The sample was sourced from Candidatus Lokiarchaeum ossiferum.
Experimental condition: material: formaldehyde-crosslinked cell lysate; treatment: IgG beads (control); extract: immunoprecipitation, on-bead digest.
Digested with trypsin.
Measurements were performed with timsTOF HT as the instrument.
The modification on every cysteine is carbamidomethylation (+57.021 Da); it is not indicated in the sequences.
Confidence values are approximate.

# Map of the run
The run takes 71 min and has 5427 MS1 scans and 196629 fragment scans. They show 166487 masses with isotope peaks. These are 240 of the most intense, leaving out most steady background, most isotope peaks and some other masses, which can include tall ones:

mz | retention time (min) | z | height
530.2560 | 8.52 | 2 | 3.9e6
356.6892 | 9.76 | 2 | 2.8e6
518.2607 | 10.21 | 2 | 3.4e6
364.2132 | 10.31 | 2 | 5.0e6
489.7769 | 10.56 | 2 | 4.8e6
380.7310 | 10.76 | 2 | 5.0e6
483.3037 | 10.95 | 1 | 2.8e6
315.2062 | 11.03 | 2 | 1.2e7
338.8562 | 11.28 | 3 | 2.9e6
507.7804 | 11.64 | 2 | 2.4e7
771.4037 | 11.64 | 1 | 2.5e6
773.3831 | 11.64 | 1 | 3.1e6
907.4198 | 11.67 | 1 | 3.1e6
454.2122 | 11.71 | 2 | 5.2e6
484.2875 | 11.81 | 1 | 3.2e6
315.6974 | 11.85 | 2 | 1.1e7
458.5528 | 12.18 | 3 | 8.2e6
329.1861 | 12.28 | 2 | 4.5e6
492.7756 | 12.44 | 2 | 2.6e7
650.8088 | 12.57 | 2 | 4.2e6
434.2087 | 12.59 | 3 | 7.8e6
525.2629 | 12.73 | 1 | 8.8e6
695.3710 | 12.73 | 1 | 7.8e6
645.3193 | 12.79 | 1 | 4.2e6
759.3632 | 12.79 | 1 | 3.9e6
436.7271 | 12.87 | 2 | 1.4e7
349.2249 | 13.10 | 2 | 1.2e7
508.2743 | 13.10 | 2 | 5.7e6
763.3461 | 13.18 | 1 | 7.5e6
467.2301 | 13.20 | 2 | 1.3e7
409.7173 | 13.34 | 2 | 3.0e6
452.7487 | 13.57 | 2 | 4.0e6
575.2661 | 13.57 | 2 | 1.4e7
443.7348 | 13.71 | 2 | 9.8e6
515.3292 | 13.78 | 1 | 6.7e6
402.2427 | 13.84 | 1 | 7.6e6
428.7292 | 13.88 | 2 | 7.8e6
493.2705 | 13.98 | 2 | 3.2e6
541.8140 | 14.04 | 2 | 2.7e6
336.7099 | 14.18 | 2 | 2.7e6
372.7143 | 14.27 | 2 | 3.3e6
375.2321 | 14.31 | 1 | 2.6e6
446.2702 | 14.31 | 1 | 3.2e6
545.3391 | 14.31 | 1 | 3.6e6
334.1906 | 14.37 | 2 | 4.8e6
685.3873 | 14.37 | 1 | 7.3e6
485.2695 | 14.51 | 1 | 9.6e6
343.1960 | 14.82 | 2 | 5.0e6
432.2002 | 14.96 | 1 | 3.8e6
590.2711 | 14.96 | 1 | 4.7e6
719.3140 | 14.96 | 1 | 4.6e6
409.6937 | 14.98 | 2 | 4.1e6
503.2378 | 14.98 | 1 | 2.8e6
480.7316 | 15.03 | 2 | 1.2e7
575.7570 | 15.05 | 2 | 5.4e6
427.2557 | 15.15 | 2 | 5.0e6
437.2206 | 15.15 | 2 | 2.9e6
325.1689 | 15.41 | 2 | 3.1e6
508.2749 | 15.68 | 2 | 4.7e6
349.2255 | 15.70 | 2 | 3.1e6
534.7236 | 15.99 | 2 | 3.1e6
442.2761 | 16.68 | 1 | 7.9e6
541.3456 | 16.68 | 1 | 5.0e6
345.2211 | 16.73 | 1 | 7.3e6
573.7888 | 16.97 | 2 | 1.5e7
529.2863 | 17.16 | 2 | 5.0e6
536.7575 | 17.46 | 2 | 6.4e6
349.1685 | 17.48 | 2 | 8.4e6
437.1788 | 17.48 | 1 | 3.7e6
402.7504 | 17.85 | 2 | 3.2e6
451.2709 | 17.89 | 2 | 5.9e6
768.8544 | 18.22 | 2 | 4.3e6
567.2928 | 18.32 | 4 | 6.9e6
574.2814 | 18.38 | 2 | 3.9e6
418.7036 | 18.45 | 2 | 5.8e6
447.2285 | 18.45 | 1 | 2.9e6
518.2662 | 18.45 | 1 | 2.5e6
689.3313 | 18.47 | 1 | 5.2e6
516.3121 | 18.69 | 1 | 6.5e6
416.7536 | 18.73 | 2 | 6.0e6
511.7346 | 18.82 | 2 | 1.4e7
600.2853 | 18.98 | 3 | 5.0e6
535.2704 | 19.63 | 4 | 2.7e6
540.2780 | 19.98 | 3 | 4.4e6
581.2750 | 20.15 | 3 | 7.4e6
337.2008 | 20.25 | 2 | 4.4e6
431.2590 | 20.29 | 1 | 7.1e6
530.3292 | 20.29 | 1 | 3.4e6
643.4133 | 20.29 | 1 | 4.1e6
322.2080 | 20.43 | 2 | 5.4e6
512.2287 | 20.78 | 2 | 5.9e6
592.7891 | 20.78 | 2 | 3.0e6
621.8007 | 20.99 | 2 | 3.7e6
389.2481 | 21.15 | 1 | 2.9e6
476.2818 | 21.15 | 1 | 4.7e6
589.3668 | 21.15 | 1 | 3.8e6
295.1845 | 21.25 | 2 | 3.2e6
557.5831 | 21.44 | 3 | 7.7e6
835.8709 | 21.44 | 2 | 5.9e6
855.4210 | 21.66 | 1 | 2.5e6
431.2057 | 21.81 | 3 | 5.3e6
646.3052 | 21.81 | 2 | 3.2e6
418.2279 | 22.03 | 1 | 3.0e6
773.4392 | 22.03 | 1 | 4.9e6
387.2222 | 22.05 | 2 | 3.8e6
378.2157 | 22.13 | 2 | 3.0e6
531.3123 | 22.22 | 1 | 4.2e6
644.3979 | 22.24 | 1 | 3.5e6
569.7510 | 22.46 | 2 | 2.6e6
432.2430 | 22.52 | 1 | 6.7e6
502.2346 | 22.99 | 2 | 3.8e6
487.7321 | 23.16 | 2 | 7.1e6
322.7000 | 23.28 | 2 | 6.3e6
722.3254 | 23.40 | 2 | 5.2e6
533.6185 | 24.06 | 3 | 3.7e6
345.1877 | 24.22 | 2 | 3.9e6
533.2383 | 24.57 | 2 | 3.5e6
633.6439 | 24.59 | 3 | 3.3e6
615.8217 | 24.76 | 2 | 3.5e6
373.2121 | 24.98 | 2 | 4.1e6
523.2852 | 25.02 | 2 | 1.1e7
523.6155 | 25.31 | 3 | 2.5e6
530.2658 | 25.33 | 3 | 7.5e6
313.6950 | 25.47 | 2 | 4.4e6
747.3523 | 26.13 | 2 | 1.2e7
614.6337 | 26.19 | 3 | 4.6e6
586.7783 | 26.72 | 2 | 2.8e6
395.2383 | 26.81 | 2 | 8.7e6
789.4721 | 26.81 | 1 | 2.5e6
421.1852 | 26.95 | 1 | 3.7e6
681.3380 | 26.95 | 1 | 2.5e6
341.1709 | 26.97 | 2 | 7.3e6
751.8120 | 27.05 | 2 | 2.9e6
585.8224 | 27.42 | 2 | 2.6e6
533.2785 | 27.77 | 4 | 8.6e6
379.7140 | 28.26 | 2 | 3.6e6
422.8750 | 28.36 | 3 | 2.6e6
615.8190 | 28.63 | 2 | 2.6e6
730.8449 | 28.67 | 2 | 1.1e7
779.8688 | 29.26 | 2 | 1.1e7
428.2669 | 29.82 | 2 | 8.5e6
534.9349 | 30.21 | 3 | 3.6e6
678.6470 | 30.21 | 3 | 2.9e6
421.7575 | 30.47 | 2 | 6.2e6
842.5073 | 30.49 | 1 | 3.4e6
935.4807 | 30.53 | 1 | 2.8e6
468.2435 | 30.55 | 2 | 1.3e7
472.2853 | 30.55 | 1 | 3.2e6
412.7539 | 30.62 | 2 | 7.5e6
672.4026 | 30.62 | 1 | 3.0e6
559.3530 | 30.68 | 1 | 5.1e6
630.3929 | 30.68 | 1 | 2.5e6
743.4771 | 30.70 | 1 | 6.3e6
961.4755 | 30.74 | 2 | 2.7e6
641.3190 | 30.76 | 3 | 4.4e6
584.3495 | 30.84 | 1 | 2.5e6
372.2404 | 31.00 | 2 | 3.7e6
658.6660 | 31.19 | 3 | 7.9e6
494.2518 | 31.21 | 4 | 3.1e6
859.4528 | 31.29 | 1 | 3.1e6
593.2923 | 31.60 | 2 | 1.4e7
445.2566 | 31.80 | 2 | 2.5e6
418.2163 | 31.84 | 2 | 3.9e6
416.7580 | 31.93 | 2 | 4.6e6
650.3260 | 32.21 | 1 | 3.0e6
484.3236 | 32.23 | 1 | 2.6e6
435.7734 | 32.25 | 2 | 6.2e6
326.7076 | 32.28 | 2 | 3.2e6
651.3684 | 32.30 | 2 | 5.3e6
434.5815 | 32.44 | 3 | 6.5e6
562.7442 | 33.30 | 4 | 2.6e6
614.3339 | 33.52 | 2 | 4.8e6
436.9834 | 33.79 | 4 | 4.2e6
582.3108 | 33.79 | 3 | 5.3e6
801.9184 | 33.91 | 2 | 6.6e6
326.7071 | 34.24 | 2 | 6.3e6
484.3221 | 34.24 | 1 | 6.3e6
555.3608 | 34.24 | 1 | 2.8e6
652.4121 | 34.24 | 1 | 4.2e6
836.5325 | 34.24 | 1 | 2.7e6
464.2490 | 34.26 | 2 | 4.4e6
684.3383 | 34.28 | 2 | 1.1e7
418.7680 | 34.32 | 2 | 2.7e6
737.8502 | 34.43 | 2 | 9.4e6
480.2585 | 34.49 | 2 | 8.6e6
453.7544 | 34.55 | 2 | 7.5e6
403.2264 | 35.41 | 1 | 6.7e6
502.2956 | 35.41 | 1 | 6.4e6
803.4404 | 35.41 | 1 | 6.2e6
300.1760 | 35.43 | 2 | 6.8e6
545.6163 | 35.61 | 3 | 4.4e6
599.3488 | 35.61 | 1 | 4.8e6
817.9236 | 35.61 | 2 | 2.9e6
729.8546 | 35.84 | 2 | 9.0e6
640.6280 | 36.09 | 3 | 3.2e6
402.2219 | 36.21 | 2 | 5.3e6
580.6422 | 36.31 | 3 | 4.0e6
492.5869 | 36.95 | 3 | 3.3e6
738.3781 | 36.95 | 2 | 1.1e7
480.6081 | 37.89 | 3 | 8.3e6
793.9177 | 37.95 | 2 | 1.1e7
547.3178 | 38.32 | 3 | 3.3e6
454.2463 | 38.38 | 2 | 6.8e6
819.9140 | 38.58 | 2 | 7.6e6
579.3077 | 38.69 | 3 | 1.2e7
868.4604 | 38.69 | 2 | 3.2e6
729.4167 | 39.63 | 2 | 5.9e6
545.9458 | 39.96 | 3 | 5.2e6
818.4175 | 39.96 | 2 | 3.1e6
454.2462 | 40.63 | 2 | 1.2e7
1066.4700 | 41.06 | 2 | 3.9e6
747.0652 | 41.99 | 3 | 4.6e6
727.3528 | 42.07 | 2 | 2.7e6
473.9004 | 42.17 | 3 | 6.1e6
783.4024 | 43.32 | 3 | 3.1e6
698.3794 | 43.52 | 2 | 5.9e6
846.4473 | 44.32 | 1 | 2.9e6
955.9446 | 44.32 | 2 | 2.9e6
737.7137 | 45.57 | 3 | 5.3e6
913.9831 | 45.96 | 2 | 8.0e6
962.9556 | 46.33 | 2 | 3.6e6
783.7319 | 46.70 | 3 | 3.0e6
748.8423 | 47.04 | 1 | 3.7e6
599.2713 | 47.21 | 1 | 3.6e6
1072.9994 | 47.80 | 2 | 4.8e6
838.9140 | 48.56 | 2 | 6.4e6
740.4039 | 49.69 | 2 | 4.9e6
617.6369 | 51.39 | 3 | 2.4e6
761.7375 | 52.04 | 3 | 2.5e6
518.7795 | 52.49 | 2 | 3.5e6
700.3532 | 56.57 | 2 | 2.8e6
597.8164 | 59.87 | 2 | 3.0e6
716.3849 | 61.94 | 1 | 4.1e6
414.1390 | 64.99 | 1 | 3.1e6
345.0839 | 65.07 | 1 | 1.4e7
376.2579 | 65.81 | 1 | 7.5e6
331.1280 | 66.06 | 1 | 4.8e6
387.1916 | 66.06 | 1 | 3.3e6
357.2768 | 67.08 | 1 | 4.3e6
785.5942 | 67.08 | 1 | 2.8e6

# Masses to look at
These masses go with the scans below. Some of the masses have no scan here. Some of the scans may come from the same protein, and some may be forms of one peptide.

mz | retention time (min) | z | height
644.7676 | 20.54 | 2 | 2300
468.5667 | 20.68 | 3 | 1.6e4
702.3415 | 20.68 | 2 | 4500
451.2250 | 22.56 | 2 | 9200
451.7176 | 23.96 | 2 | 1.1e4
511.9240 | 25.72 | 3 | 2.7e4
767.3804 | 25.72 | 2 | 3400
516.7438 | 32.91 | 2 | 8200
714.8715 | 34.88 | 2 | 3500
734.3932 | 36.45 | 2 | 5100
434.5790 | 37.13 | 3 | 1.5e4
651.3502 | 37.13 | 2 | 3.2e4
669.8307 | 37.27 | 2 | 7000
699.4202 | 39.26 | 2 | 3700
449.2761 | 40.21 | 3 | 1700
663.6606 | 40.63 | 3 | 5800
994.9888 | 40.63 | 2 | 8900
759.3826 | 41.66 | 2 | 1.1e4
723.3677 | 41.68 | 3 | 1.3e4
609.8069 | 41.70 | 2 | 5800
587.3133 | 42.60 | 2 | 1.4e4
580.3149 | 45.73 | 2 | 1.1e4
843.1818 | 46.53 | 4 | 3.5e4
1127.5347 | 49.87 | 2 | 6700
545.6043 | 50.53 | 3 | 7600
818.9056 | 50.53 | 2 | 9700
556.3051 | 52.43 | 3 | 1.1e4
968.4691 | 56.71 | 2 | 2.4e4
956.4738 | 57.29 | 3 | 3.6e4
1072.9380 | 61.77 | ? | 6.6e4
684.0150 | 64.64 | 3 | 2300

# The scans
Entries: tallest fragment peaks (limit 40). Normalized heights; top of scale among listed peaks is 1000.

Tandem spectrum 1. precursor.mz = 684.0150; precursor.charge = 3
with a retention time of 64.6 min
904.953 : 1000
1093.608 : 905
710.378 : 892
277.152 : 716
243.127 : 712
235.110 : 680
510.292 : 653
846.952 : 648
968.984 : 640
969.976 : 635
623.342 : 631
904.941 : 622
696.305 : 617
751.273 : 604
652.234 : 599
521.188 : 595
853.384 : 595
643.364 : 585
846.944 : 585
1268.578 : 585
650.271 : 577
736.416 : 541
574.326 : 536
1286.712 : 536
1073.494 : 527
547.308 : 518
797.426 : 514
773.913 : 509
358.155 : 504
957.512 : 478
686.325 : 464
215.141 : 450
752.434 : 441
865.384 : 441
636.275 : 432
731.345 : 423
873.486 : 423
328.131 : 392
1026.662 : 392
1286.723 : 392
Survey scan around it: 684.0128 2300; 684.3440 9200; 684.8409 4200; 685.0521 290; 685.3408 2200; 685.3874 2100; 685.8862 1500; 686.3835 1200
Fragment matches: y5 = 623.342, y6 = 736.416, y7 = 873.486, y11++ = 643.364, y14++ = 846.944, y16++ = 968.984, b3 = 358.155, a2 = 215.141
Peptide call: LEDFEMIDLAHLEYALK
ID confidence: strong
Protein: VCP-like ATPase (NEF87_005018, A0ABY6HYW3)

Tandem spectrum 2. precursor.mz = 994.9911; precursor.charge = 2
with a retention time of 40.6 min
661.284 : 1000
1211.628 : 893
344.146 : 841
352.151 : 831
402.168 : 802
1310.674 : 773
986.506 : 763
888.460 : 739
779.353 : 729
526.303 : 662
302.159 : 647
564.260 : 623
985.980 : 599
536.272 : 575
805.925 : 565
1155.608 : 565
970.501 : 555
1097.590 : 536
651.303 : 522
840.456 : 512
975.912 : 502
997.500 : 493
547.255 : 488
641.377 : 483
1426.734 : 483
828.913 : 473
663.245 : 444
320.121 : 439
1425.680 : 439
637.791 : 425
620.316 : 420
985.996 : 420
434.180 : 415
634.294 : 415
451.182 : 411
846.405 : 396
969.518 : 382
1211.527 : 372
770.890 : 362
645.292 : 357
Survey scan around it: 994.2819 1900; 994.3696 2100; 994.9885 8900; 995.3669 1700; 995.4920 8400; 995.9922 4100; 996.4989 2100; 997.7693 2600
Fragment matches: y4 = 526.303, y7 = 840.456, y8 = 969.518, y10 = 1097.590, y12 = 1211.628, y13 = 1310.674, y14 = 1425.680, b4 = 451.182, b5 = 564.260, b6-H2O = 661.284, a3 = 352.151, a5 = 536.272, precursor-H2O++ = 985.980
Peptide call: ESYALDVGGGAESLNTIHR
ID confidence: strong
Protein: Myo-inositol-1-phosphate synthase GAPDH-like domain-containing protein (NEF87_000715, A0ABY6HLP1)

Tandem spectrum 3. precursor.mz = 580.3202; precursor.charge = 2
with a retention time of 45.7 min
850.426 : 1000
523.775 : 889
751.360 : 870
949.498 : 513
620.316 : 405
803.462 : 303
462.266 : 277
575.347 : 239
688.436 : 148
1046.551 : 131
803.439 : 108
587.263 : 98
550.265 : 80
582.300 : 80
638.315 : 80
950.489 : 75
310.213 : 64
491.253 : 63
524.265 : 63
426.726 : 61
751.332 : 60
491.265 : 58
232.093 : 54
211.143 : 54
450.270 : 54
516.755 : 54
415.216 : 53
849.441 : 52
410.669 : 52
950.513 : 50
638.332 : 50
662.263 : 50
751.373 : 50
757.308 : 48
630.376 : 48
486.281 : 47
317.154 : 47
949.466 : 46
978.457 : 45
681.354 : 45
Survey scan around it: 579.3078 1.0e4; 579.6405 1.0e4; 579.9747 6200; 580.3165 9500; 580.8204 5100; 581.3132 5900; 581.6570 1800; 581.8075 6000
Fragment matches: y5 = 620.316, y6 = 751.360, y7 = 850.426, y8 = 949.498, y9 = 1046.551, y9++ = 523.775, b2 = 211.143, b3 = 310.213, int. PVVMC = 587.263
Peptide call: LPVVMCIATR
ID confidence: very strong
Protein: Ketoisovalerate oxidoreductase subunit VorA (NEF87_002289, A0ABY6HU73)

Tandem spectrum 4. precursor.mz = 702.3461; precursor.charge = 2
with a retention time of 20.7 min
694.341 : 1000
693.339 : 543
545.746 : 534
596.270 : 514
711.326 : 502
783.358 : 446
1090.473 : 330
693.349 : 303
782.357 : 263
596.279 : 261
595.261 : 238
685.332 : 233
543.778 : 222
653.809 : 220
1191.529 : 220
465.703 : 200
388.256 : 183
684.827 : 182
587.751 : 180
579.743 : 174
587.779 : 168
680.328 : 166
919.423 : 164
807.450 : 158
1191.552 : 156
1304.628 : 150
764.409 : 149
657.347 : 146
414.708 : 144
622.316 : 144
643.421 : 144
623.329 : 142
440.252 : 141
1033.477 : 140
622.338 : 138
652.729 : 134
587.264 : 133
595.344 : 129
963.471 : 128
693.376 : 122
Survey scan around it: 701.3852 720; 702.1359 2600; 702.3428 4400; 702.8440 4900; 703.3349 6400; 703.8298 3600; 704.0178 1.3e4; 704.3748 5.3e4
Fragment matches: y6 = 711.326, y7 = 782.357, y8 = 919.423, y9 = 1033.477, y10 = 1090.473, y10++ = 545.746, y11 = 1191.529, y11++ = 596.270, y12 = 1304.628, b6 = 622.338, b7 = 693.376, b8 = 764.409, y11-H2O++ = 587.264, y11-NH3++ = 587.751, precursor-H2O++ = 693.339
Peptide call: VITGNHAAAYACR
ID confidence: very strong
Protein: Ketoisovalerate oxidoreductase subunit VorA (NEF87_002289, A0ABY6HU73)

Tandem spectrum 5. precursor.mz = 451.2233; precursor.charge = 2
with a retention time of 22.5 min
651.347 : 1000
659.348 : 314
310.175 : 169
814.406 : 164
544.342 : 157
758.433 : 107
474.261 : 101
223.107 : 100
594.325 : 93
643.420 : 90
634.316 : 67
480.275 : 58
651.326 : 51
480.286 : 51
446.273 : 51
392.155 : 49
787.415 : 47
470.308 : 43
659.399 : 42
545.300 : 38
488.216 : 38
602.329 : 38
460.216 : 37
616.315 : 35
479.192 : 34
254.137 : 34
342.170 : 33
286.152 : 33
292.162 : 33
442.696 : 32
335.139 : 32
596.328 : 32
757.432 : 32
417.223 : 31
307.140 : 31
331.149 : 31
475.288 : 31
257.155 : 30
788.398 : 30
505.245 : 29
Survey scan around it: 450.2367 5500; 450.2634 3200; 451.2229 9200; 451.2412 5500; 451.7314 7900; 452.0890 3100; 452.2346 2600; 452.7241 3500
Fragment matches: y2 = 310.175, y4 = 480.286, y5 = 594.325, y6 = 651.347, y7 = 814.406, b5 = 479.192, y6-NH3 = 634.316, a2 = 223.107, int. YGNG = 392.155
Peptide call: SYGNGIYK
ID confidence: very strong
Protein: Ketoisovalerate oxidoreductase subunit VorA (NEF87_002289, A0ABY6HU73)

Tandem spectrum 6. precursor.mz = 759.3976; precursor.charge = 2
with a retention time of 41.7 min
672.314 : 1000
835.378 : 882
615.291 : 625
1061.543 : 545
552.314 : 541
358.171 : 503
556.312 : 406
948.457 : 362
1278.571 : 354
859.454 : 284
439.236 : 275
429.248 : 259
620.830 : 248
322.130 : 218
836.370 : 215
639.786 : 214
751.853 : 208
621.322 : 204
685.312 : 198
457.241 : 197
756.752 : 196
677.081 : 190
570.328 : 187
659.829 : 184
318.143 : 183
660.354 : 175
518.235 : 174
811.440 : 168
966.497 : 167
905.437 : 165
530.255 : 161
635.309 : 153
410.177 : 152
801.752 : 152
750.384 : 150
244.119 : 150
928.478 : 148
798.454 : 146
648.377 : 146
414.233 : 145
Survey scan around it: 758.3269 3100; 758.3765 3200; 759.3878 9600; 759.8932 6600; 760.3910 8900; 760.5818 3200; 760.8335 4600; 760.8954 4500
Fragment matches: y5 = 518.235, y6 = 615.291, y7 = 672.314, y8 = 835.378, y9 = 948.457, y10 = 1061.543, b4 = 358.171, b5 = 457.241, b6 = 570.328, b5-H2O = 439.236, b6-H2O = 552.314, a5 = 429.248, precursor-H2O++ = 750.384, int. YGP = 318.143
Peptide call: SVNGVLLYGPPGCGK
ID confidence: very strong
Protein: VCP-like ATPase (NEF87_005018, A0ABY6HYW3)

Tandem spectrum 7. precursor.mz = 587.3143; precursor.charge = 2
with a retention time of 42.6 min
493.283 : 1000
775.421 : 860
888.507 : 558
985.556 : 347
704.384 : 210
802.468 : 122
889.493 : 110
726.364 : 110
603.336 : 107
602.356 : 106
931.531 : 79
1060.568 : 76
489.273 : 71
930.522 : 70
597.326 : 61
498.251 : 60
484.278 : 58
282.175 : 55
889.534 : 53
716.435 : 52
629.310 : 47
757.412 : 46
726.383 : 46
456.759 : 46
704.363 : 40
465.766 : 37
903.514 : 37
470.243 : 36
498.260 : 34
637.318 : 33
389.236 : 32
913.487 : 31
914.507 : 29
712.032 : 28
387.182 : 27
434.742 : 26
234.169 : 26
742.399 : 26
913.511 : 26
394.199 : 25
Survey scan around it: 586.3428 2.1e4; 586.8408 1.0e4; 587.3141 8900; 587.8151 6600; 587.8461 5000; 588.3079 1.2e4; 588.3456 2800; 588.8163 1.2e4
Fragment matches: y3 = 389.236, y5 = 603.336, y6 = 704.384, y7 = 775.421, y8 = 888.507, y9 = 985.556, y9++ = 493.283, b5 = 470.243, y7-H2O = 757.412, y9-H2O++ = 484.278, int. PLATD = 498.260, int. PLATDV = 597.326
Peptide call: GMPLATDVELK
ID confidence: very strong
Protein: VCP-like ATPase (NEF87_005018, A0ABY6HYW3)

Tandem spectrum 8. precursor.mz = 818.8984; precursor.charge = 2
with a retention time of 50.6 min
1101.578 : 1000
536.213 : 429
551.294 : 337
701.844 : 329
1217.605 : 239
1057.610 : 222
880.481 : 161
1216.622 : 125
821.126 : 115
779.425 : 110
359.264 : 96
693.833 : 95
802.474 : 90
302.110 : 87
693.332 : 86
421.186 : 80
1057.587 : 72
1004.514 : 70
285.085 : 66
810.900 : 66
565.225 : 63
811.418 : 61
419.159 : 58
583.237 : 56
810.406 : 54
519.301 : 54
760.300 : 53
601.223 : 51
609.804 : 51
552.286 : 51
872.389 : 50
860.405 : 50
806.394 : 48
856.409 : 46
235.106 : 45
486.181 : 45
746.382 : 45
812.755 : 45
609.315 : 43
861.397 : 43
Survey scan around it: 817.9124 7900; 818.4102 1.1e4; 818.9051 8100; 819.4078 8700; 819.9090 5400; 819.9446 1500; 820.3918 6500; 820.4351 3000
Fragment matches: y3 = 359.264, y7 = 802.474, y9 = 1004.514, y10 = 1101.578, y10++ = 551.294, y11 = 1216.622, y12++ = 701.844, b2 = 235.106, b3 = 421.186, b4 = 536.213, y12-NH3++ = 693.332, int. WD = 302.110, y12-NH3++ 13C = 693.833
Peptide call: SFWDPSDENSIIVK
ID confidence: strong
Protein: Uncharacterized protein (NEF87_004042, A0ABY6HY19)

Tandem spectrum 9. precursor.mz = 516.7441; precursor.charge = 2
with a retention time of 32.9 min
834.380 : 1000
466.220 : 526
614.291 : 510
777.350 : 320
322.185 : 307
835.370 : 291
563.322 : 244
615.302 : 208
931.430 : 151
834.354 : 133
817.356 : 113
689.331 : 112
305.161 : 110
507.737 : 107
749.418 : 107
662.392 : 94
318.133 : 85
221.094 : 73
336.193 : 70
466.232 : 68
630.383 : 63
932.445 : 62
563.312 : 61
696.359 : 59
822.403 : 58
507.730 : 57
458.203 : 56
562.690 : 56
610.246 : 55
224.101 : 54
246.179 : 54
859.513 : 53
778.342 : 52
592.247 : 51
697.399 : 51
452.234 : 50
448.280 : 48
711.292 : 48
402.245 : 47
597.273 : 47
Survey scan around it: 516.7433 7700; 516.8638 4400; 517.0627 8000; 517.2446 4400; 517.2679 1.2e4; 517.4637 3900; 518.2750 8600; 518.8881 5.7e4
Fragment matches: y2 = 322.185, y4 = 614.291, y5 = 777.350, y6 = 834.380, y7 = 931.430, y7++ = 466.220, b6 = 711.292, y2-NH3 = 305.161, y4-NH3 = 597.273, y6-NH3 = 817.356, precursor-H2O++ = 507.737, int. PGYYE = 610.246
Peptide call: TPGYYEFR
ID confidence: very strong
Protein: Ketoisovalerate oxidoreductase subunit VorA (NEF87_002289, A0ABY6HU73)

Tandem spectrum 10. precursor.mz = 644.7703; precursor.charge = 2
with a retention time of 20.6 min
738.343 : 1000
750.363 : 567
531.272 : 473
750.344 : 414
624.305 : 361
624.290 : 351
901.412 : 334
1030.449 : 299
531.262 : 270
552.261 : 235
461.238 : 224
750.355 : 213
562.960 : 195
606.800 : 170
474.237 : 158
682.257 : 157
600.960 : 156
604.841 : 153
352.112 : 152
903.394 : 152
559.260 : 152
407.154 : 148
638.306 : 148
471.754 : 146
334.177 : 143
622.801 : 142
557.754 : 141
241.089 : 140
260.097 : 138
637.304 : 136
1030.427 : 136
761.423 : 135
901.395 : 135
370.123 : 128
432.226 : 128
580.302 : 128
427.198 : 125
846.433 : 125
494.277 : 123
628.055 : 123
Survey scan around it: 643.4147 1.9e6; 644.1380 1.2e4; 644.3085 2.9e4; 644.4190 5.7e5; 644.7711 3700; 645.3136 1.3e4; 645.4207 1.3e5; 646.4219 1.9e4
Fragment matches: y4 = 461.238, y5 = 624.305, y6 = 738.343, y7 = 901.412, y8 = 1030.449, b3-H2O = 370.123
Peptide call: EEEYNYQDAK
ID confidence: very strong
Protein: DUF4130 domain-containing protein (NEF87_001578, A0ABY6HP52)

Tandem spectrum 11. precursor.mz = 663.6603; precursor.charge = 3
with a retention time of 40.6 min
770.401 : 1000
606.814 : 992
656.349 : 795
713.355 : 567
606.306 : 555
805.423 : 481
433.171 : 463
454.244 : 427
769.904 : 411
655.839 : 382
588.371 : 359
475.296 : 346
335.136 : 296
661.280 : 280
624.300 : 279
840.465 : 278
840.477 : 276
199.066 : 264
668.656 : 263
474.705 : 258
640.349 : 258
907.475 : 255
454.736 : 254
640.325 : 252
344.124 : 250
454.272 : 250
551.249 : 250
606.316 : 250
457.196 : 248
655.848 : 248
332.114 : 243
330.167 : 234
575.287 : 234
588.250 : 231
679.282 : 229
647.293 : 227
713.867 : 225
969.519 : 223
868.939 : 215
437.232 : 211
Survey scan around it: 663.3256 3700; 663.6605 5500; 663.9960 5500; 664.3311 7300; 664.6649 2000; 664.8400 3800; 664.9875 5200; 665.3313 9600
Fragment matches: y5 = 640.349, y7 = 840.465, y8 = 969.519, y12++ = 606.306, y13++ = 655.848, y14++ = 713.355, y15++ = 769.904, y16++ = 805.423, b6 = 679.282, b4-H2O = 433.171, b6-H2O = 661.280, int. ESL = 330.167
Peptide call: ESYALDVGGGAESLNTIHR
ID confidence: strong
Protein: Myo-inositol-1-phosphate synthase GAPDH-like domain-containing protein (NEF87_000715, A0ABY6HLP1)

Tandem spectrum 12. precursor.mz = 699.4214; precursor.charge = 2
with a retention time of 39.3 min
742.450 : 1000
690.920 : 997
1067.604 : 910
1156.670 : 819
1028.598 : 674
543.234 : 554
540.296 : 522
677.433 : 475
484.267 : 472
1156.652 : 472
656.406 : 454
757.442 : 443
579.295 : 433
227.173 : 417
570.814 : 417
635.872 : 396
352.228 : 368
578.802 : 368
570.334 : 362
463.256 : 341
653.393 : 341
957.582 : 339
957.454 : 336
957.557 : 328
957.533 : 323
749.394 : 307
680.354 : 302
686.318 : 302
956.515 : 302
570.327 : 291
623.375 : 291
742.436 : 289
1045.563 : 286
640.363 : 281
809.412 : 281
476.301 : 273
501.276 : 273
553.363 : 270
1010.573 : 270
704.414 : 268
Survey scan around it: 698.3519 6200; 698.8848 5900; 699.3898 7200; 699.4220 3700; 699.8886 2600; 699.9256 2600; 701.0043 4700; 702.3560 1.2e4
Fragment matches: y7 = 757.442, y9 = 957.557, y10 = 1028.598, y11 = 1156.652, b10 = 1067.604
Peptide call: KIQASLTPDLIAK
ID confidence: very strong
Protein: VCP-like ATPase (NEF87_005018, A0ABY6HYW3)

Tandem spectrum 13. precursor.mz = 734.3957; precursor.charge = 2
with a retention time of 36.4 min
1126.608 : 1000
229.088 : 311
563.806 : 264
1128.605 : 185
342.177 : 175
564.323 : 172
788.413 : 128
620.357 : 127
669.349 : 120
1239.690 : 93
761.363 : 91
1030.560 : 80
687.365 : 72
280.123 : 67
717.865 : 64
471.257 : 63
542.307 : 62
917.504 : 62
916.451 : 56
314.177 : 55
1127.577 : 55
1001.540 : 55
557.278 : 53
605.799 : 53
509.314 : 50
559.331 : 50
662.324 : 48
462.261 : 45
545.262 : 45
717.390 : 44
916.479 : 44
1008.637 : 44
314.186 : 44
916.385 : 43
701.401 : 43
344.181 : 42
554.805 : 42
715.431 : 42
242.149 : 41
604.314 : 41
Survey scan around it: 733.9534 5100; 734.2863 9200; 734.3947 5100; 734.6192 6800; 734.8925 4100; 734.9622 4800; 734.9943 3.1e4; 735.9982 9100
Fragment matches: y6 = 687.365, y7 = 788.413, y8 = 916.479, y10 = 1126.608, y10++ = 563.806, y11 = 1239.690, y11++ = 620.357, b3 = 342.177, y6-H2O = 669.349, y10-H2O++ = 554.805, a3 = 314.186, int. LQ = 242.149, int. QTIQ = 471.257
Peptide call: NNIPLQTIQDSPK
ID confidence: strong
Protein: Beta-hexosaminidase bacterial type N-terminal domain-containing protein (NEF87_002046, A0ABY6HQH7)

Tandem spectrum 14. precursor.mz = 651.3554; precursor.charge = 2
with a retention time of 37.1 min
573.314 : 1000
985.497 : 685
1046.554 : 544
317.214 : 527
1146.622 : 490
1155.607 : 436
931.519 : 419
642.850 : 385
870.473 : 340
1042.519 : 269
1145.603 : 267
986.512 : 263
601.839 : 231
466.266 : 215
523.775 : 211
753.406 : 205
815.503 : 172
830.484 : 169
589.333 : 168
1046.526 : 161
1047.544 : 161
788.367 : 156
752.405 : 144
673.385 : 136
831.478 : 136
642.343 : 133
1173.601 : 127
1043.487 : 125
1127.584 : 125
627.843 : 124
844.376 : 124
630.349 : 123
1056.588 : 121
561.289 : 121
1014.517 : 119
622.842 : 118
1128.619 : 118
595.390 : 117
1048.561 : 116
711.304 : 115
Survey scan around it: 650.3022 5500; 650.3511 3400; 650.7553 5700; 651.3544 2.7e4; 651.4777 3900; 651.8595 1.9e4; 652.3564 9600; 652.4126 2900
Fragment matches: y3 = 317.214, y5 = 561.289, y7 = 830.484, y8 = 931.519, y8++ = 466.266, y9 = 1046.554, y9++ = 523.775, y10 = 1145.603, y10++ = 573.314, y11++ = 622.842, b8 = 870.473, b9 = 985.497, b10 = 1042.519, b11 = 1155.607, y10-H2O = 1127.584, precursor-H2O++ = 642.343, precursor-NH3++ = 642.850
Peptide call: GVVDTLREDGLK
ID confidence: very strong
Protein: Ketoisovalerate oxidoreductase subunit VorA (NEF87_002289, A0ABY6HU73)

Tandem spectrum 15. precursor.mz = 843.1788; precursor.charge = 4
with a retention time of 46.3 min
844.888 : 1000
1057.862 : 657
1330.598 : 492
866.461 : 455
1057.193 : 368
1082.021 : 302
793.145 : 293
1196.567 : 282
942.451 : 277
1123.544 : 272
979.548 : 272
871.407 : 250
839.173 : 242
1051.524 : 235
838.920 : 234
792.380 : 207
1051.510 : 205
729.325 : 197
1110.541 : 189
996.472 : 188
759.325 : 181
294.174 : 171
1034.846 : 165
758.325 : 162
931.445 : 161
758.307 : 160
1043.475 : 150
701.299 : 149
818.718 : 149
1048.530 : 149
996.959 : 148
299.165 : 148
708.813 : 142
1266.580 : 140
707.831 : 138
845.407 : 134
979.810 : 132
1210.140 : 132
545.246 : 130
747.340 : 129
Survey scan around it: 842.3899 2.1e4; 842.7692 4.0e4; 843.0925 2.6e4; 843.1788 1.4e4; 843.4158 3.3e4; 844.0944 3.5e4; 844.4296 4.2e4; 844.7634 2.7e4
Fragment matches: y7 = 866.461, y8 = 979.548, y28+++ = 1057.193, y28++++ = 793.145, b18++ = 996.472, b21-NH3++ = 1123.544, precursor-NH3++++ = 838.920, precursor-NH3++++ 13C = 839.173
Peptide call: SIAEQGNHDIQANVHTEFIGTQLEELGYKK
ID confidence: weak
Protein: Ketoisovalerate oxidoreductase subunit VorA (NEF87_002289, A0ABY6HU73), if the peptide is right

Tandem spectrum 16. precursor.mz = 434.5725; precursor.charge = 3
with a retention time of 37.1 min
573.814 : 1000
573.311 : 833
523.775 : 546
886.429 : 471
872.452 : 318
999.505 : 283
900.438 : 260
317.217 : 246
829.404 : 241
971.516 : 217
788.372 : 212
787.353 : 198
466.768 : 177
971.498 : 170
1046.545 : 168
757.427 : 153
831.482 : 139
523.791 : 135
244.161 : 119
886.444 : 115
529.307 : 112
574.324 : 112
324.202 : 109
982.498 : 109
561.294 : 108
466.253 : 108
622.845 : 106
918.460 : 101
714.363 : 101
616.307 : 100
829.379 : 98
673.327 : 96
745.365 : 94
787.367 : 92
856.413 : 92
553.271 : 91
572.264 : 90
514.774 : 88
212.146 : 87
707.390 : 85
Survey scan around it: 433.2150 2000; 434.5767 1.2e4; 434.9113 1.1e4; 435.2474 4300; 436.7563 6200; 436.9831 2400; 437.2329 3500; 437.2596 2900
The same neutral mass as scan 14, at another charge and at about the same time. Shared peaks include that scan's y3, y9, y9++, y10++ and y11++.
Fragment matches: y3 = 317.217, y9 = 1046.545, y9++ = 523.775, y10++ = 573.311, y11++ = 622.845, y9-H2O++ = 514.774, y10++ 13C = 573.814
Peptide call: GVVDTLREDGLK
ID confidence: strong
Protein: Ketoisovalerate oxidoreductase subunit VorA (NEF87_002289, A0ABY6HU73)

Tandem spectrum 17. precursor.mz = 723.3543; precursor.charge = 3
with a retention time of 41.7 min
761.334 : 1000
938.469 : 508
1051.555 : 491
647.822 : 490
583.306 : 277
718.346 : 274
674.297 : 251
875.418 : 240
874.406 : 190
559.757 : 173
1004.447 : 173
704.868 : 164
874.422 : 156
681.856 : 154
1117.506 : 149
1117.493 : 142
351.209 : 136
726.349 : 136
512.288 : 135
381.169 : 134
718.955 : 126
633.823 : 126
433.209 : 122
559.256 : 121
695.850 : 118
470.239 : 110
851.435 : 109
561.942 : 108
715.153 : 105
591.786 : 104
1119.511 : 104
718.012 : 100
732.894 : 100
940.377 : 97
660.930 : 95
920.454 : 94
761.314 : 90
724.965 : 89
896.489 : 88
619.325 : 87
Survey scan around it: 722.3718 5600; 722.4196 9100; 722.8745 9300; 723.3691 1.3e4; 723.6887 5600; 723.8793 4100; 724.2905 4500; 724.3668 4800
Fragment matches: y3 = 351.209, y5 = 674.297, y6 = 761.334, y6++ = 381.169, y7 = 874.406, y9 = 1117.493, y9++ = 559.256, b9 = 851.435, b10 = 938.469, b11 = 1051.555, b12++ = 583.306, b13++ = 647.822, b10-H2O = 920.454, b14-NH3++ = 695.850
Peptide call: IALHQGSSGSINEISCYGFK
ID confidence: strong
Protein: Myo-inositol-1-phosphate synthase GAPDH-like domain-containing protein (NEF87_000715, A0ABY6HLP1)

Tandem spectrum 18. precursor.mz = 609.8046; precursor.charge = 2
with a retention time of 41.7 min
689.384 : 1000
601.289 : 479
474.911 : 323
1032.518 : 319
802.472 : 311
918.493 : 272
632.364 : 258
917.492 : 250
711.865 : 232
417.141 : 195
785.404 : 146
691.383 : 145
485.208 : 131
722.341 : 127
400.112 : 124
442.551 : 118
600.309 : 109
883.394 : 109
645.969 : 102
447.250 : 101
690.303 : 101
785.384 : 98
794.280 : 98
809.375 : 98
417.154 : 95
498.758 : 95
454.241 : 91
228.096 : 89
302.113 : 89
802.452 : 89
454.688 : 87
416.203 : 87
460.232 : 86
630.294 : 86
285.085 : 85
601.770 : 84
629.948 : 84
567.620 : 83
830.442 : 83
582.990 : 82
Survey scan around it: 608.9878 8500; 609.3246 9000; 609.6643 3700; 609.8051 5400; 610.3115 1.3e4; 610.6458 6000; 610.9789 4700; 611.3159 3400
Fragment matches: y6 = 632.364, y7 = 689.384, y8 = 802.472, y9 = 917.492, y10 = 1032.518, b2 = 302.113, b3 = 417.141, precursor-NH3++ = 601.289, y9 13C = 918.493
Peptide call: WDDIGGLESVK
ID confidence: very strong
Protein: VCP-like ATPase (NEF87_005018, A0ABY6HYW3)

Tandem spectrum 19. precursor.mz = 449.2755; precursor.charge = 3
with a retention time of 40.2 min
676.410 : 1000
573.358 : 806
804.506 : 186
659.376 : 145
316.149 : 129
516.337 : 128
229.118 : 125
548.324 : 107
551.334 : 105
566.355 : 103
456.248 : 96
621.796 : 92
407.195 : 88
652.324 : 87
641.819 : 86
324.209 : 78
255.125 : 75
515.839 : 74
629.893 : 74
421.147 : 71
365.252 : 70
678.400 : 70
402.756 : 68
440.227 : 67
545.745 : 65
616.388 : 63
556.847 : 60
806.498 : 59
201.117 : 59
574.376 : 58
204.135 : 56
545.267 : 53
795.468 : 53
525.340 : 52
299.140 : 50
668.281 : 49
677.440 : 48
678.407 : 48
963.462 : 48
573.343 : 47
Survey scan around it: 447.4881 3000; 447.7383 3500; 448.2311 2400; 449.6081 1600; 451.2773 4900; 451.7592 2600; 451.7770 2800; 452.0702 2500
Fragment matches: y3++ = 204.135, y6 = 804.506, y6++ = 402.756, y8++ = 515.839, y9++ = 573.358, y10++ = 629.893, b3 = 316.149
Peptide call: SLDLLQLRIFK
ID confidence: very strong
Protein: Beta-hexosaminidase bacterial type N-terminal domain-containing protein (NEF87_002046, A0ABY6HQH7)

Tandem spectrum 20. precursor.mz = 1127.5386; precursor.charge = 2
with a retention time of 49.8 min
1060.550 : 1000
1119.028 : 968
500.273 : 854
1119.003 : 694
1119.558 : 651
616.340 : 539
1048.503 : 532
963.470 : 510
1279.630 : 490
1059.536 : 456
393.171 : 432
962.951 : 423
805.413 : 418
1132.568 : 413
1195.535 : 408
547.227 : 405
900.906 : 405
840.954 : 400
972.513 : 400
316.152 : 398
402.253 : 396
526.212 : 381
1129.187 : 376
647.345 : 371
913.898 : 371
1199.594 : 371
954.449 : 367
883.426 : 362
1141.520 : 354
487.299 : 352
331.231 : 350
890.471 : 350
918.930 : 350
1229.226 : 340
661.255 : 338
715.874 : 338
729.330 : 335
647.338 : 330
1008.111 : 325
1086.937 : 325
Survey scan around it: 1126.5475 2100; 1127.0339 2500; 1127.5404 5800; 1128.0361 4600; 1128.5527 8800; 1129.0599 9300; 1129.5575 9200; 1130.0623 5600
Fragment matches: y4 = 487.299, y5 = 616.340, y9 = 972.513, y10 = 1059.536, y12 = 1279.630, b3 = 316.152, b5 = 500.273, b11 = 1195.535, precursor-NH3++ = 1119.028
Peptide call: LDSIAENTMGYSGADLENVVR
ID confidence: strong
Protein: VCP-like ATPase (NEF87_005018, A0ABY6HYW3)

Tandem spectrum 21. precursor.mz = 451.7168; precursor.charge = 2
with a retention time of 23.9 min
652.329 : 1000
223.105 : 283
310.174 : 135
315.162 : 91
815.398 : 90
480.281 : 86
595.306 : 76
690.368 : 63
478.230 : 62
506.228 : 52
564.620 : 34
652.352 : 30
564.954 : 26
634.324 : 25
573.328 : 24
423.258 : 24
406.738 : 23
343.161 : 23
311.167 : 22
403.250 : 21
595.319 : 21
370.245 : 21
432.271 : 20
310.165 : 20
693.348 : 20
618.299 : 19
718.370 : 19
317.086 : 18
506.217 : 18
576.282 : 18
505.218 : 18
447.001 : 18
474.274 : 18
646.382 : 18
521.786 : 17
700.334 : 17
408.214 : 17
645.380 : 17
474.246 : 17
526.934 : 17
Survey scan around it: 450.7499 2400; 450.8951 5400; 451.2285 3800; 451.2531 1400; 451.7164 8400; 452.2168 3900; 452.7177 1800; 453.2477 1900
Relative to scan 5, the neutral mass is about 0.99 Da heavier. The peaks in common include scan 5's y2 and y4. Moved by the same mass: scan 5's y5 to 595.306, y6 to 652.329, y7 to 815.398.
Fragment matches: y2 = 310.174, y3 = 423.258, y4 = 480.281, y5 = 595.306, y6 = 652.329, y7 = 815.398, a2 = 223.105, int. GN(+0.98)GI = 343.161
Peptide call: SYGN(+0.98)GIYK
ID confidence: very strong
Protein: Ketoisovalerate oxidoreductase subunit VorA (NEF87_002289, A0ABY6HU73)

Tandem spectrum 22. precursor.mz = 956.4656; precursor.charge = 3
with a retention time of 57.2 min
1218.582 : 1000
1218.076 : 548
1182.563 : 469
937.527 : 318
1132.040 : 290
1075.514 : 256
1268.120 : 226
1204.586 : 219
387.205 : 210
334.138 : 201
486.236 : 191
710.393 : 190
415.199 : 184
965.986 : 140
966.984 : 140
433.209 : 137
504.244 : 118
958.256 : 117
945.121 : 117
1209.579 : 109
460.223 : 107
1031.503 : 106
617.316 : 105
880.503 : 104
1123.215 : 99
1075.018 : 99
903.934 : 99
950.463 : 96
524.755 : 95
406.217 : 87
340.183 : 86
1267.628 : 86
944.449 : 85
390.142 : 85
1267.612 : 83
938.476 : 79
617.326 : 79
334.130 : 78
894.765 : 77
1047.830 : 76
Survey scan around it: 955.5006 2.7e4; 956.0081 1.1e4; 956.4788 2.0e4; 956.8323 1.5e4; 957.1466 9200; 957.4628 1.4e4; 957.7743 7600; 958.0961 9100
Fragment matches: y6 = 710.393, y8 = 880.503, y9 = 937.527, y18++ = 965.986, y19++ = 1031.503, y20++ = 1075.018, y21++ = 1132.040, y22++ = 1182.563, y23++ = 1218.076, y24++ = 1267.612, b3 = 334.138, b4 = 433.209, b5 = 504.244, y23-NH3++ = 1209.579, b4-H2O = 415.199, b5-H2O = 486.236, precursor-H2O+++ = 950.463, y23++ 13C = 1218.582, y24++ 13C = 1268.120
Peptide call: EGFVATNSMGDITTYDDIGGLGEVIHR
ID confidence: strong
Protein: VCP-like ATPase (NEF87_005018, A0ABY6HYW3)

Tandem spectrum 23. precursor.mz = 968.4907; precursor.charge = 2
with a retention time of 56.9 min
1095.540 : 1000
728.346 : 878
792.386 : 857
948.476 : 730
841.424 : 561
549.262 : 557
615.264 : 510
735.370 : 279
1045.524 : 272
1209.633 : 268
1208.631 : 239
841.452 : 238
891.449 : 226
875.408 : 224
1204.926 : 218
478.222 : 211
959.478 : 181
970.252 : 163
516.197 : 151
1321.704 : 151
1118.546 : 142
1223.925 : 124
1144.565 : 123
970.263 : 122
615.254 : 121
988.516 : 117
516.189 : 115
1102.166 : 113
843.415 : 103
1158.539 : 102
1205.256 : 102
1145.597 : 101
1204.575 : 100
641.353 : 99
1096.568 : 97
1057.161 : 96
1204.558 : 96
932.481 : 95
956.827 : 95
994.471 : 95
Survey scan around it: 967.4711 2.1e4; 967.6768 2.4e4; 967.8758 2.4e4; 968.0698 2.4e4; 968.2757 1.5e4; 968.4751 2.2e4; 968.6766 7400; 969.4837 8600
Fragment matches: y4 = 478.222, y5 = 549.262, y7 = 735.370, y8 = 792.386, y9 = 891.449, y10 = 948.476, y11 = 1095.540, y12 = 1208.631, y13 = 1321.704, b5 = 516.197, b6 = 615.264, b7 = 728.346, b8 = 841.424, b9 = 988.516, b10 = 1045.524, precursor-H2O++ = 959.478, y12 13C = 1209.633
Peptide call: AEDAEVLIFGVGSVASESR
ID confidence: very strong
Protein: Ketoisovalerate oxidoreductase subunit VorA (NEF87_002289, A0ABY6HU73)

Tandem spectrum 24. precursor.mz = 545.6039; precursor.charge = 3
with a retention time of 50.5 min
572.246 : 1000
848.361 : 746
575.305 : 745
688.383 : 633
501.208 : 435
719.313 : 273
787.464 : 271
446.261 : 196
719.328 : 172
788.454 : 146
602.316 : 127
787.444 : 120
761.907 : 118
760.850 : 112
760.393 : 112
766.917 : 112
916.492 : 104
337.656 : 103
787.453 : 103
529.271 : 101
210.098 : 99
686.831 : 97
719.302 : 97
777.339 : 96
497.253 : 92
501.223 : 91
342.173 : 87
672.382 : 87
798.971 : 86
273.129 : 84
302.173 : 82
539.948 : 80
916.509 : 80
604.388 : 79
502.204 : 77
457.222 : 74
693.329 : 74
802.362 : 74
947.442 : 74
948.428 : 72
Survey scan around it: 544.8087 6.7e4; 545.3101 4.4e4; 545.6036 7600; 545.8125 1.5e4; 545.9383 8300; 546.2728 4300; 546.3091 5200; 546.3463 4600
Fragment matches: y4 = 446.261, y5 = 575.305, y6 = 688.383, y7 = 787.453, y8 = 916.492, b4 = 501.208, b5 = 572.246, b6 = 719.313, b7 = 848.361
Peptide call: AHEYAFEVIEEVAK
ID confidence: very strong
Protein: Ketoisovalerate oxidoreductase subunit VorA (NEF87_002289, A0ABY6HU73)

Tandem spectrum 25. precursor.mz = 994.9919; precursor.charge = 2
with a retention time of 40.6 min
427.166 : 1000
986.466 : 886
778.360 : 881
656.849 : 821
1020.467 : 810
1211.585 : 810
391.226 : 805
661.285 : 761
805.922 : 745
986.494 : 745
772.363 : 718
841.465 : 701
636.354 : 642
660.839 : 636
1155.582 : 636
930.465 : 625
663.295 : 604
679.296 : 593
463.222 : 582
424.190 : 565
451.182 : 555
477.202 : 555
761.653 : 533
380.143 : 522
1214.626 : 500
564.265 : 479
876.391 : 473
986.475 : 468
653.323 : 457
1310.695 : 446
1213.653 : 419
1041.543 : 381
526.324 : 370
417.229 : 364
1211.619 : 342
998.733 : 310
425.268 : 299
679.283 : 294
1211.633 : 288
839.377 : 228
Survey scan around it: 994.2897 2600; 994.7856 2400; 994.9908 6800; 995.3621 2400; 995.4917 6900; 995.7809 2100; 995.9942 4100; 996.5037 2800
Same precursor as scan 2 and at about the same time. Shared peaks include scan 2's b4, b5, y12 and y13.
Fragment matches: y3 = 425.268, y12 = 1211.619, y13 = 1310.695, y18++ = 930.465, b3 = 380.143, b4 = 451.182, b5 = 564.265, b6 = 679.296, b7 = 778.360, b11 = 1020.467, b6-H2O = 661.285, precursor-NH3++ = 986.475, int. YALD = 463.222
Peptide call: ESYALDVGGGAESLNTIHR
ID confidence: strong
Protein: Myo-inositol-1-phosphate synthase GAPDH-like domain-containing protein (NEF87_000715, A0ABY6HLP1)

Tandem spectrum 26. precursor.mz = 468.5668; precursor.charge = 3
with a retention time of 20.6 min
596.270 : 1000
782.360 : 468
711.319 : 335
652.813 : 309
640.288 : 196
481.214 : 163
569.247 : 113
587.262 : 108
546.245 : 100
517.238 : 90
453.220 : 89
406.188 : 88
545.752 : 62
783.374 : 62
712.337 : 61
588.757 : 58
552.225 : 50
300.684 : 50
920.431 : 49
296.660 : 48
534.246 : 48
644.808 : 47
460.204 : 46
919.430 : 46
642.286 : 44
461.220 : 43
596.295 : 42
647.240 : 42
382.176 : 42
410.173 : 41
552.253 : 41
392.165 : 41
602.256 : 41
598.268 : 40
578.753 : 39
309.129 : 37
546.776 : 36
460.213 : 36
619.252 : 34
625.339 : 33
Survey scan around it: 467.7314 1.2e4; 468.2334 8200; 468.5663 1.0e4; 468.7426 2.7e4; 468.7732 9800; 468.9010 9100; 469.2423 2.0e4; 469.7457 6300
Same neutral mass as scan 4, at another charge and at about the same time. Recurring here: scan 4's y6, y7, y8, y10++ and y11++.
Fragment matches: y3 = 406.188, y4 = 569.247, y5 = 640.288, y6 = 711.319, y7 = 782.360, y8 = 919.430, y8++ = 460.213, y9++ = 517.238, y10++ = 545.752, y11++ = 596.270, y12++ = 652.813, y4-NH3 = 552.225, y11-H2O++ = 587.262, int. GNH = 309.129, y8 13C = 920.431
Peptide call: VITGNHAAAYACR
ID confidence: very strong
Protein: Ketoisovalerate oxidoreductase subunit VorA (NEF87_002289, A0ABY6HU73)

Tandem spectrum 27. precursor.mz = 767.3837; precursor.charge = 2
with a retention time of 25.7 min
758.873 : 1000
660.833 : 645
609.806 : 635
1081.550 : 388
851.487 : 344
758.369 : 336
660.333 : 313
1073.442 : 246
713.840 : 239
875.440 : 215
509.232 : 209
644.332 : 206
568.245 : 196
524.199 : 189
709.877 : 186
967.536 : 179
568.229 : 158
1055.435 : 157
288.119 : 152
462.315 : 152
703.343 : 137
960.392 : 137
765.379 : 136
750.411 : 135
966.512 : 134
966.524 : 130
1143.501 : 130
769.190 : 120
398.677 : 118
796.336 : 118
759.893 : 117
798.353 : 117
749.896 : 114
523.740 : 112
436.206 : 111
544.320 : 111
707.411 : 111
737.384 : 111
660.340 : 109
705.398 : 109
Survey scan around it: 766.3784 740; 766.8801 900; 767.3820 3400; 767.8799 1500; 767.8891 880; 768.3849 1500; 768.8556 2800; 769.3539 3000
Fragment matches: y7 = 851.487, y8 = 966.524, y9 = 1081.550, y10++ = 609.806, y11++ = 660.333, y12++ = 709.877, b5 = 568.229, b7 = 796.336, b7++ = 398.677, b9 = 1073.442, b9-H2O = 1055.435, precursor-H2O++ = 758.369, precursor-NH3++ = 758.873
Peptide call: DVTHDDLYNSVKK
ID confidence: very strong
Protein: Ketoisovalerate oxidoreductase subunit VorA (NEF87_002289, A0ABY6HU73)

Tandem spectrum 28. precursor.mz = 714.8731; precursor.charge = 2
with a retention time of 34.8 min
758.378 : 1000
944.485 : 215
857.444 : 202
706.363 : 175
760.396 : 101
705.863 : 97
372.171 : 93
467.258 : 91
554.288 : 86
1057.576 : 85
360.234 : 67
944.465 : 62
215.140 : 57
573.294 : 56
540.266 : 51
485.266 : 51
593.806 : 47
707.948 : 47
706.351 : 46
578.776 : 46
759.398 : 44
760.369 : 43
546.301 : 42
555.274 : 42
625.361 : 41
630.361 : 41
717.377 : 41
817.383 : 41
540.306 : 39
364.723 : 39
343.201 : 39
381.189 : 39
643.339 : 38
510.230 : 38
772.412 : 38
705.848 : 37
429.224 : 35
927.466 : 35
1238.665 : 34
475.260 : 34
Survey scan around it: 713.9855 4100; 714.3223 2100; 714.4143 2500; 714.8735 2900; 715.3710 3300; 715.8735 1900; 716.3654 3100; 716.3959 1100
Fragment matches: y3 = 360.234, y4 = 475.260, y5 = 546.301, y7 = 758.378, y8 = 857.444, y8++ = 429.224, y9 = 944.485, y10 = 1057.576, y11++ = 593.806, b3 = 372.171, b4 = 485.266, y9-NH3 = 927.466, b4-H2O = 467.258, b5-H2O = 554.288, a2 = 215.140, precursor-H2O++ = 705.863, precursor-NH3++ = 706.363
Peptide call: EIELSVPDADGRK
ID confidence: very strong
Protein: VCP-like ATPase (NEF87_005018, A0ABY6HYW3)

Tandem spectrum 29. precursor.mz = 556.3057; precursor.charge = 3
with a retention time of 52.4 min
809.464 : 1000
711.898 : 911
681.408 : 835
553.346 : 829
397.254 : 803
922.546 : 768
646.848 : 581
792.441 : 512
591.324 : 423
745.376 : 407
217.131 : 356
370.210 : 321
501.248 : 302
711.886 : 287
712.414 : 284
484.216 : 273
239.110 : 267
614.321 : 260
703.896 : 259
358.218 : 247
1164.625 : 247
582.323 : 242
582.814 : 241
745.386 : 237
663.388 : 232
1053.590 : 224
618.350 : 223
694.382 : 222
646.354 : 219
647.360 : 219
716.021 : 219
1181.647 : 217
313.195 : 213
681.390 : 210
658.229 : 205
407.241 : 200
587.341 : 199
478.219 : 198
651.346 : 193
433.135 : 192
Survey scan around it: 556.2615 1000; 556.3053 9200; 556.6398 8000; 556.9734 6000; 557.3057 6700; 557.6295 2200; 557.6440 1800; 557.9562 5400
Fragment matches: y3 = 397.254, y5 = 553.346, y6 = 681.408, y7 = 809.464, y8 = 922.546, y9 = 1053.590, y10 = 1181.647, y10++ = 591.324, y12++ = 711.898, b3 = 358.218, b6 = 745.376, y7-NH3 = 792.441, y10-NH3 = 1164.625, y10-NH3++ = 582.814, y11-NH3++ = 646.848, int. LQQ = 370.210, int. GVHI = 407.241, int. LQQM = 501.248
Peptide call: MILQQMLQQGVHIK
ID confidence: very strong
Protein: Myo-inositol-1-phosphate synthase GAPDH-like domain-containing protein (NEF87_000715, A0ABY6HLP1)

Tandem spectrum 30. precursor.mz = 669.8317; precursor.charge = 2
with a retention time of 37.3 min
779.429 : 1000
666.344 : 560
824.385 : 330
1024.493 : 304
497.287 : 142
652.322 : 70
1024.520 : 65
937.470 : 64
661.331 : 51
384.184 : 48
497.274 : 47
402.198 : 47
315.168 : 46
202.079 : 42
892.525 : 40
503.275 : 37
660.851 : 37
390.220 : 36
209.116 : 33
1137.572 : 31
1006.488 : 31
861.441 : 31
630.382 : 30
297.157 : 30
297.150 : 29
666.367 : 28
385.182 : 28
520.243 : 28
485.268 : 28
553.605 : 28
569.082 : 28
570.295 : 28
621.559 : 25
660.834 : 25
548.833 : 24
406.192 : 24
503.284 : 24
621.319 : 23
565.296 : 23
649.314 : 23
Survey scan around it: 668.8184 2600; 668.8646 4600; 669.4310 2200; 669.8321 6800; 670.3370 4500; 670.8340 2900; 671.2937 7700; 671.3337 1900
Fragment matches: y5 = 565.296, y6 = 652.322, y7++ = 384.184, y8 = 824.385, y9 = 937.470, y10 = 1024.493, y11 = 1137.572, b2 = 202.079, b3 = 315.168, b4 = 402.198, y10-H2O = 1006.488, b3-H2O = 297.157, b5-H2O = 497.274, precursor-H2O++ = 660.834, precursor-NH3++ = 661.331
Peptide call: NSISIGDSSSIMK
ID confidence: very strong
Protein: Bifunctional protein GlmU (NEF87_004599, A0ABY6I0T9)

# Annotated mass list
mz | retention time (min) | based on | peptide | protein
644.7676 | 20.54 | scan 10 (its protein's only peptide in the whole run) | EEEYNYQDAK | DUF4130 domain-containing protein (A0ABY6HP52) (rests on one peptide)
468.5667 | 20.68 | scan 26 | VITGNHAAAYACR | Ketoisovalerate oxidoreductase subunit VorA (A0ABY6HU73)
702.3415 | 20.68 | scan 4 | VITGNHAAAYACR | Ketoisovalerate oxidoreductase subunit VorA (A0ABY6HU73)
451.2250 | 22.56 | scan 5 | SYGNGIYK | Ketoisovalerate oxidoreductase subunit VorA (A0ABY6HU73)
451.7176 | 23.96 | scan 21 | SYGN(+0.98)GIYK | Ketoisovalerate oxidoreductase subunit VorA (A0ABY6HU73)
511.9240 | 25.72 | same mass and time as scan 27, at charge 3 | DVTHDDLYNSVKK | Ketoisovalerate oxidoreductase subunit VorA (A0ABY6HU73)
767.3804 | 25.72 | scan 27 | DVTHDDLYNSVKK | Ketoisovalerate oxidoreductase subunit VorA (A0ABY6HU73)
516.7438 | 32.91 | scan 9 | TPGYYEFR | Ketoisovalerate oxidoreductase subunit VorA (A0ABY6HU73)
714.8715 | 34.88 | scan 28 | EIELSVPDADGRK | VCP-like ATPase (A0ABY6HYW3)
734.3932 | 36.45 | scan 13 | NNIPLQTIQDSPK | Beta-hexosaminidase bacterial type N-terminal domain-containing protein (A0ABY6HQH7)
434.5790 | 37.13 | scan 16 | GVVDTLREDGLK | Ketoisovalerate oxidoreductase subunit VorA (A0ABY6HU73)
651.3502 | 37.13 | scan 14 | GVVDTLREDGLK | Ketoisovalerate oxidoreductase subunit VorA (A0ABY6HU73)
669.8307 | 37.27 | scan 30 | NSISIGDSSSIMK | Bifunctional protein GlmU (A0ABY6I0T9)
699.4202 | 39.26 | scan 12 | KIQASLTPDLIAK | VCP-like ATPase (A0ABY6HYW3)
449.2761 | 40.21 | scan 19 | SLDLLQLRIFK | Beta-hexosaminidase bacterial type N-terminal domain-containing protein (A0ABY6HQH7)
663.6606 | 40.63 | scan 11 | ESYALDVGGGAESLNTIHR | Myo-inositol-1-phosphate synthase GAPDH-like domain-containing protein (A0ABY6HLP1)
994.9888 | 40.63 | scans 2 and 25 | ESYALDVGGGAESLNTIHR | Myo-inositol-1-phosphate synthase GAPDH-like domain-containing protein (A0ABY6HLP1)
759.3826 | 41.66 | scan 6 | SVNGVLLYGPPGCGK | VCP-like ATPase (A0ABY6HYW3)
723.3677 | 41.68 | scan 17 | IALHQGSSGSINEISCYGFK | Myo-inositol-1-phosphate synthase GAPDH-like domain-containing protein (A0ABY6HLP1)
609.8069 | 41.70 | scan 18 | WDDIGGLESVK | VCP-like ATPase (A0ABY6HYW3)
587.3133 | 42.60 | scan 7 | GMPLATDVELK | VCP-like ATPase (A0ABY6HYW3)
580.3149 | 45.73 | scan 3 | LPVVMCIATR | Ketoisovalerate oxidoreductase subunit VorA (A0ABY6HU73)
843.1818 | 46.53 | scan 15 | SIAEQGNHDIQANVHTEFIGTQLEELGYKK (uncertain) | Ketoisovalerate oxidoreductase subunit VorA (A0ABY6HU73), if the peptide is right
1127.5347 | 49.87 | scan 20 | LDSIAENTMGYSGADLENVVR | VCP-like ATPase (A0ABY6HYW3)
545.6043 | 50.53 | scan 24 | AHEYAFEVIEEVAK | Ketoisovalerate oxidoreductase subunit VorA (A0ABY6HU73)
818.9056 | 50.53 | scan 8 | SFWDPSDENSIIVK | Uncharacterized protein (A0ABY6HY19)
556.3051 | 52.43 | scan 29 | MILQQMLQQGVHIK | Myo-inositol-1-phosphate synthase GAPDH-like domain-containing protein (A0ABY6HLP1)
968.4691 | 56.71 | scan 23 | AEDAEVLIFGVGSVASESR | Ketoisovalerate oxidoreductase subunit VorA (A0ABY6HU73)
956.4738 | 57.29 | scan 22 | EGFVATNSMGDITTYDDIGGLGEVIHR | VCP-like ATPase (A0ABY6HYW3)
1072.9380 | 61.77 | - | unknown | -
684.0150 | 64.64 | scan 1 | LEDFEMIDLAHLEYALK | VCP-like ATPase (A0ABY6HYW3)

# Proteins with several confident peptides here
- Scans 1, 6, 7, 12, 18, 20, 22 and 28: 8 peptides of VCP-like ATPase (NEF87_005018, A0ABY6HYW3). These scans cover residues 195-221, 372-384, 393-403, 481-491, 515-529, 681-701 and 712-741 of its 767 residues.
- Scans 2, 11, 17, 25 and 29: 3 peptides of Myo-inositol-1-phosphate synthase GAPDH-like domain-containing protein (NEF87_000715, A0ABY6HLP1). These scans cover residues 238-270 and 351-370 of its 395 residues.
- Scans 3, 4, 5, 9, 14, 16, 21, 23, 24, 26 and 27: 8 peptides of Ketoisovalerate oxidoreductase subunit VorA (NEF87_002289, A0ABY6HU73). These scans cover residues 6-18, 101-110, 226-233, 239-252, 261-268, 272-302 and 372-384 of its 417 residues. Scan 15 may belong here too.
- Scans 13 and 19: 2 peptides of Beta-hexosaminidase bacterial type N-terminal domain-containing protein (NEF87_002046, A0ABY6HQH7). These scans cover residues 165-177 and 428-438 of its 486 residues.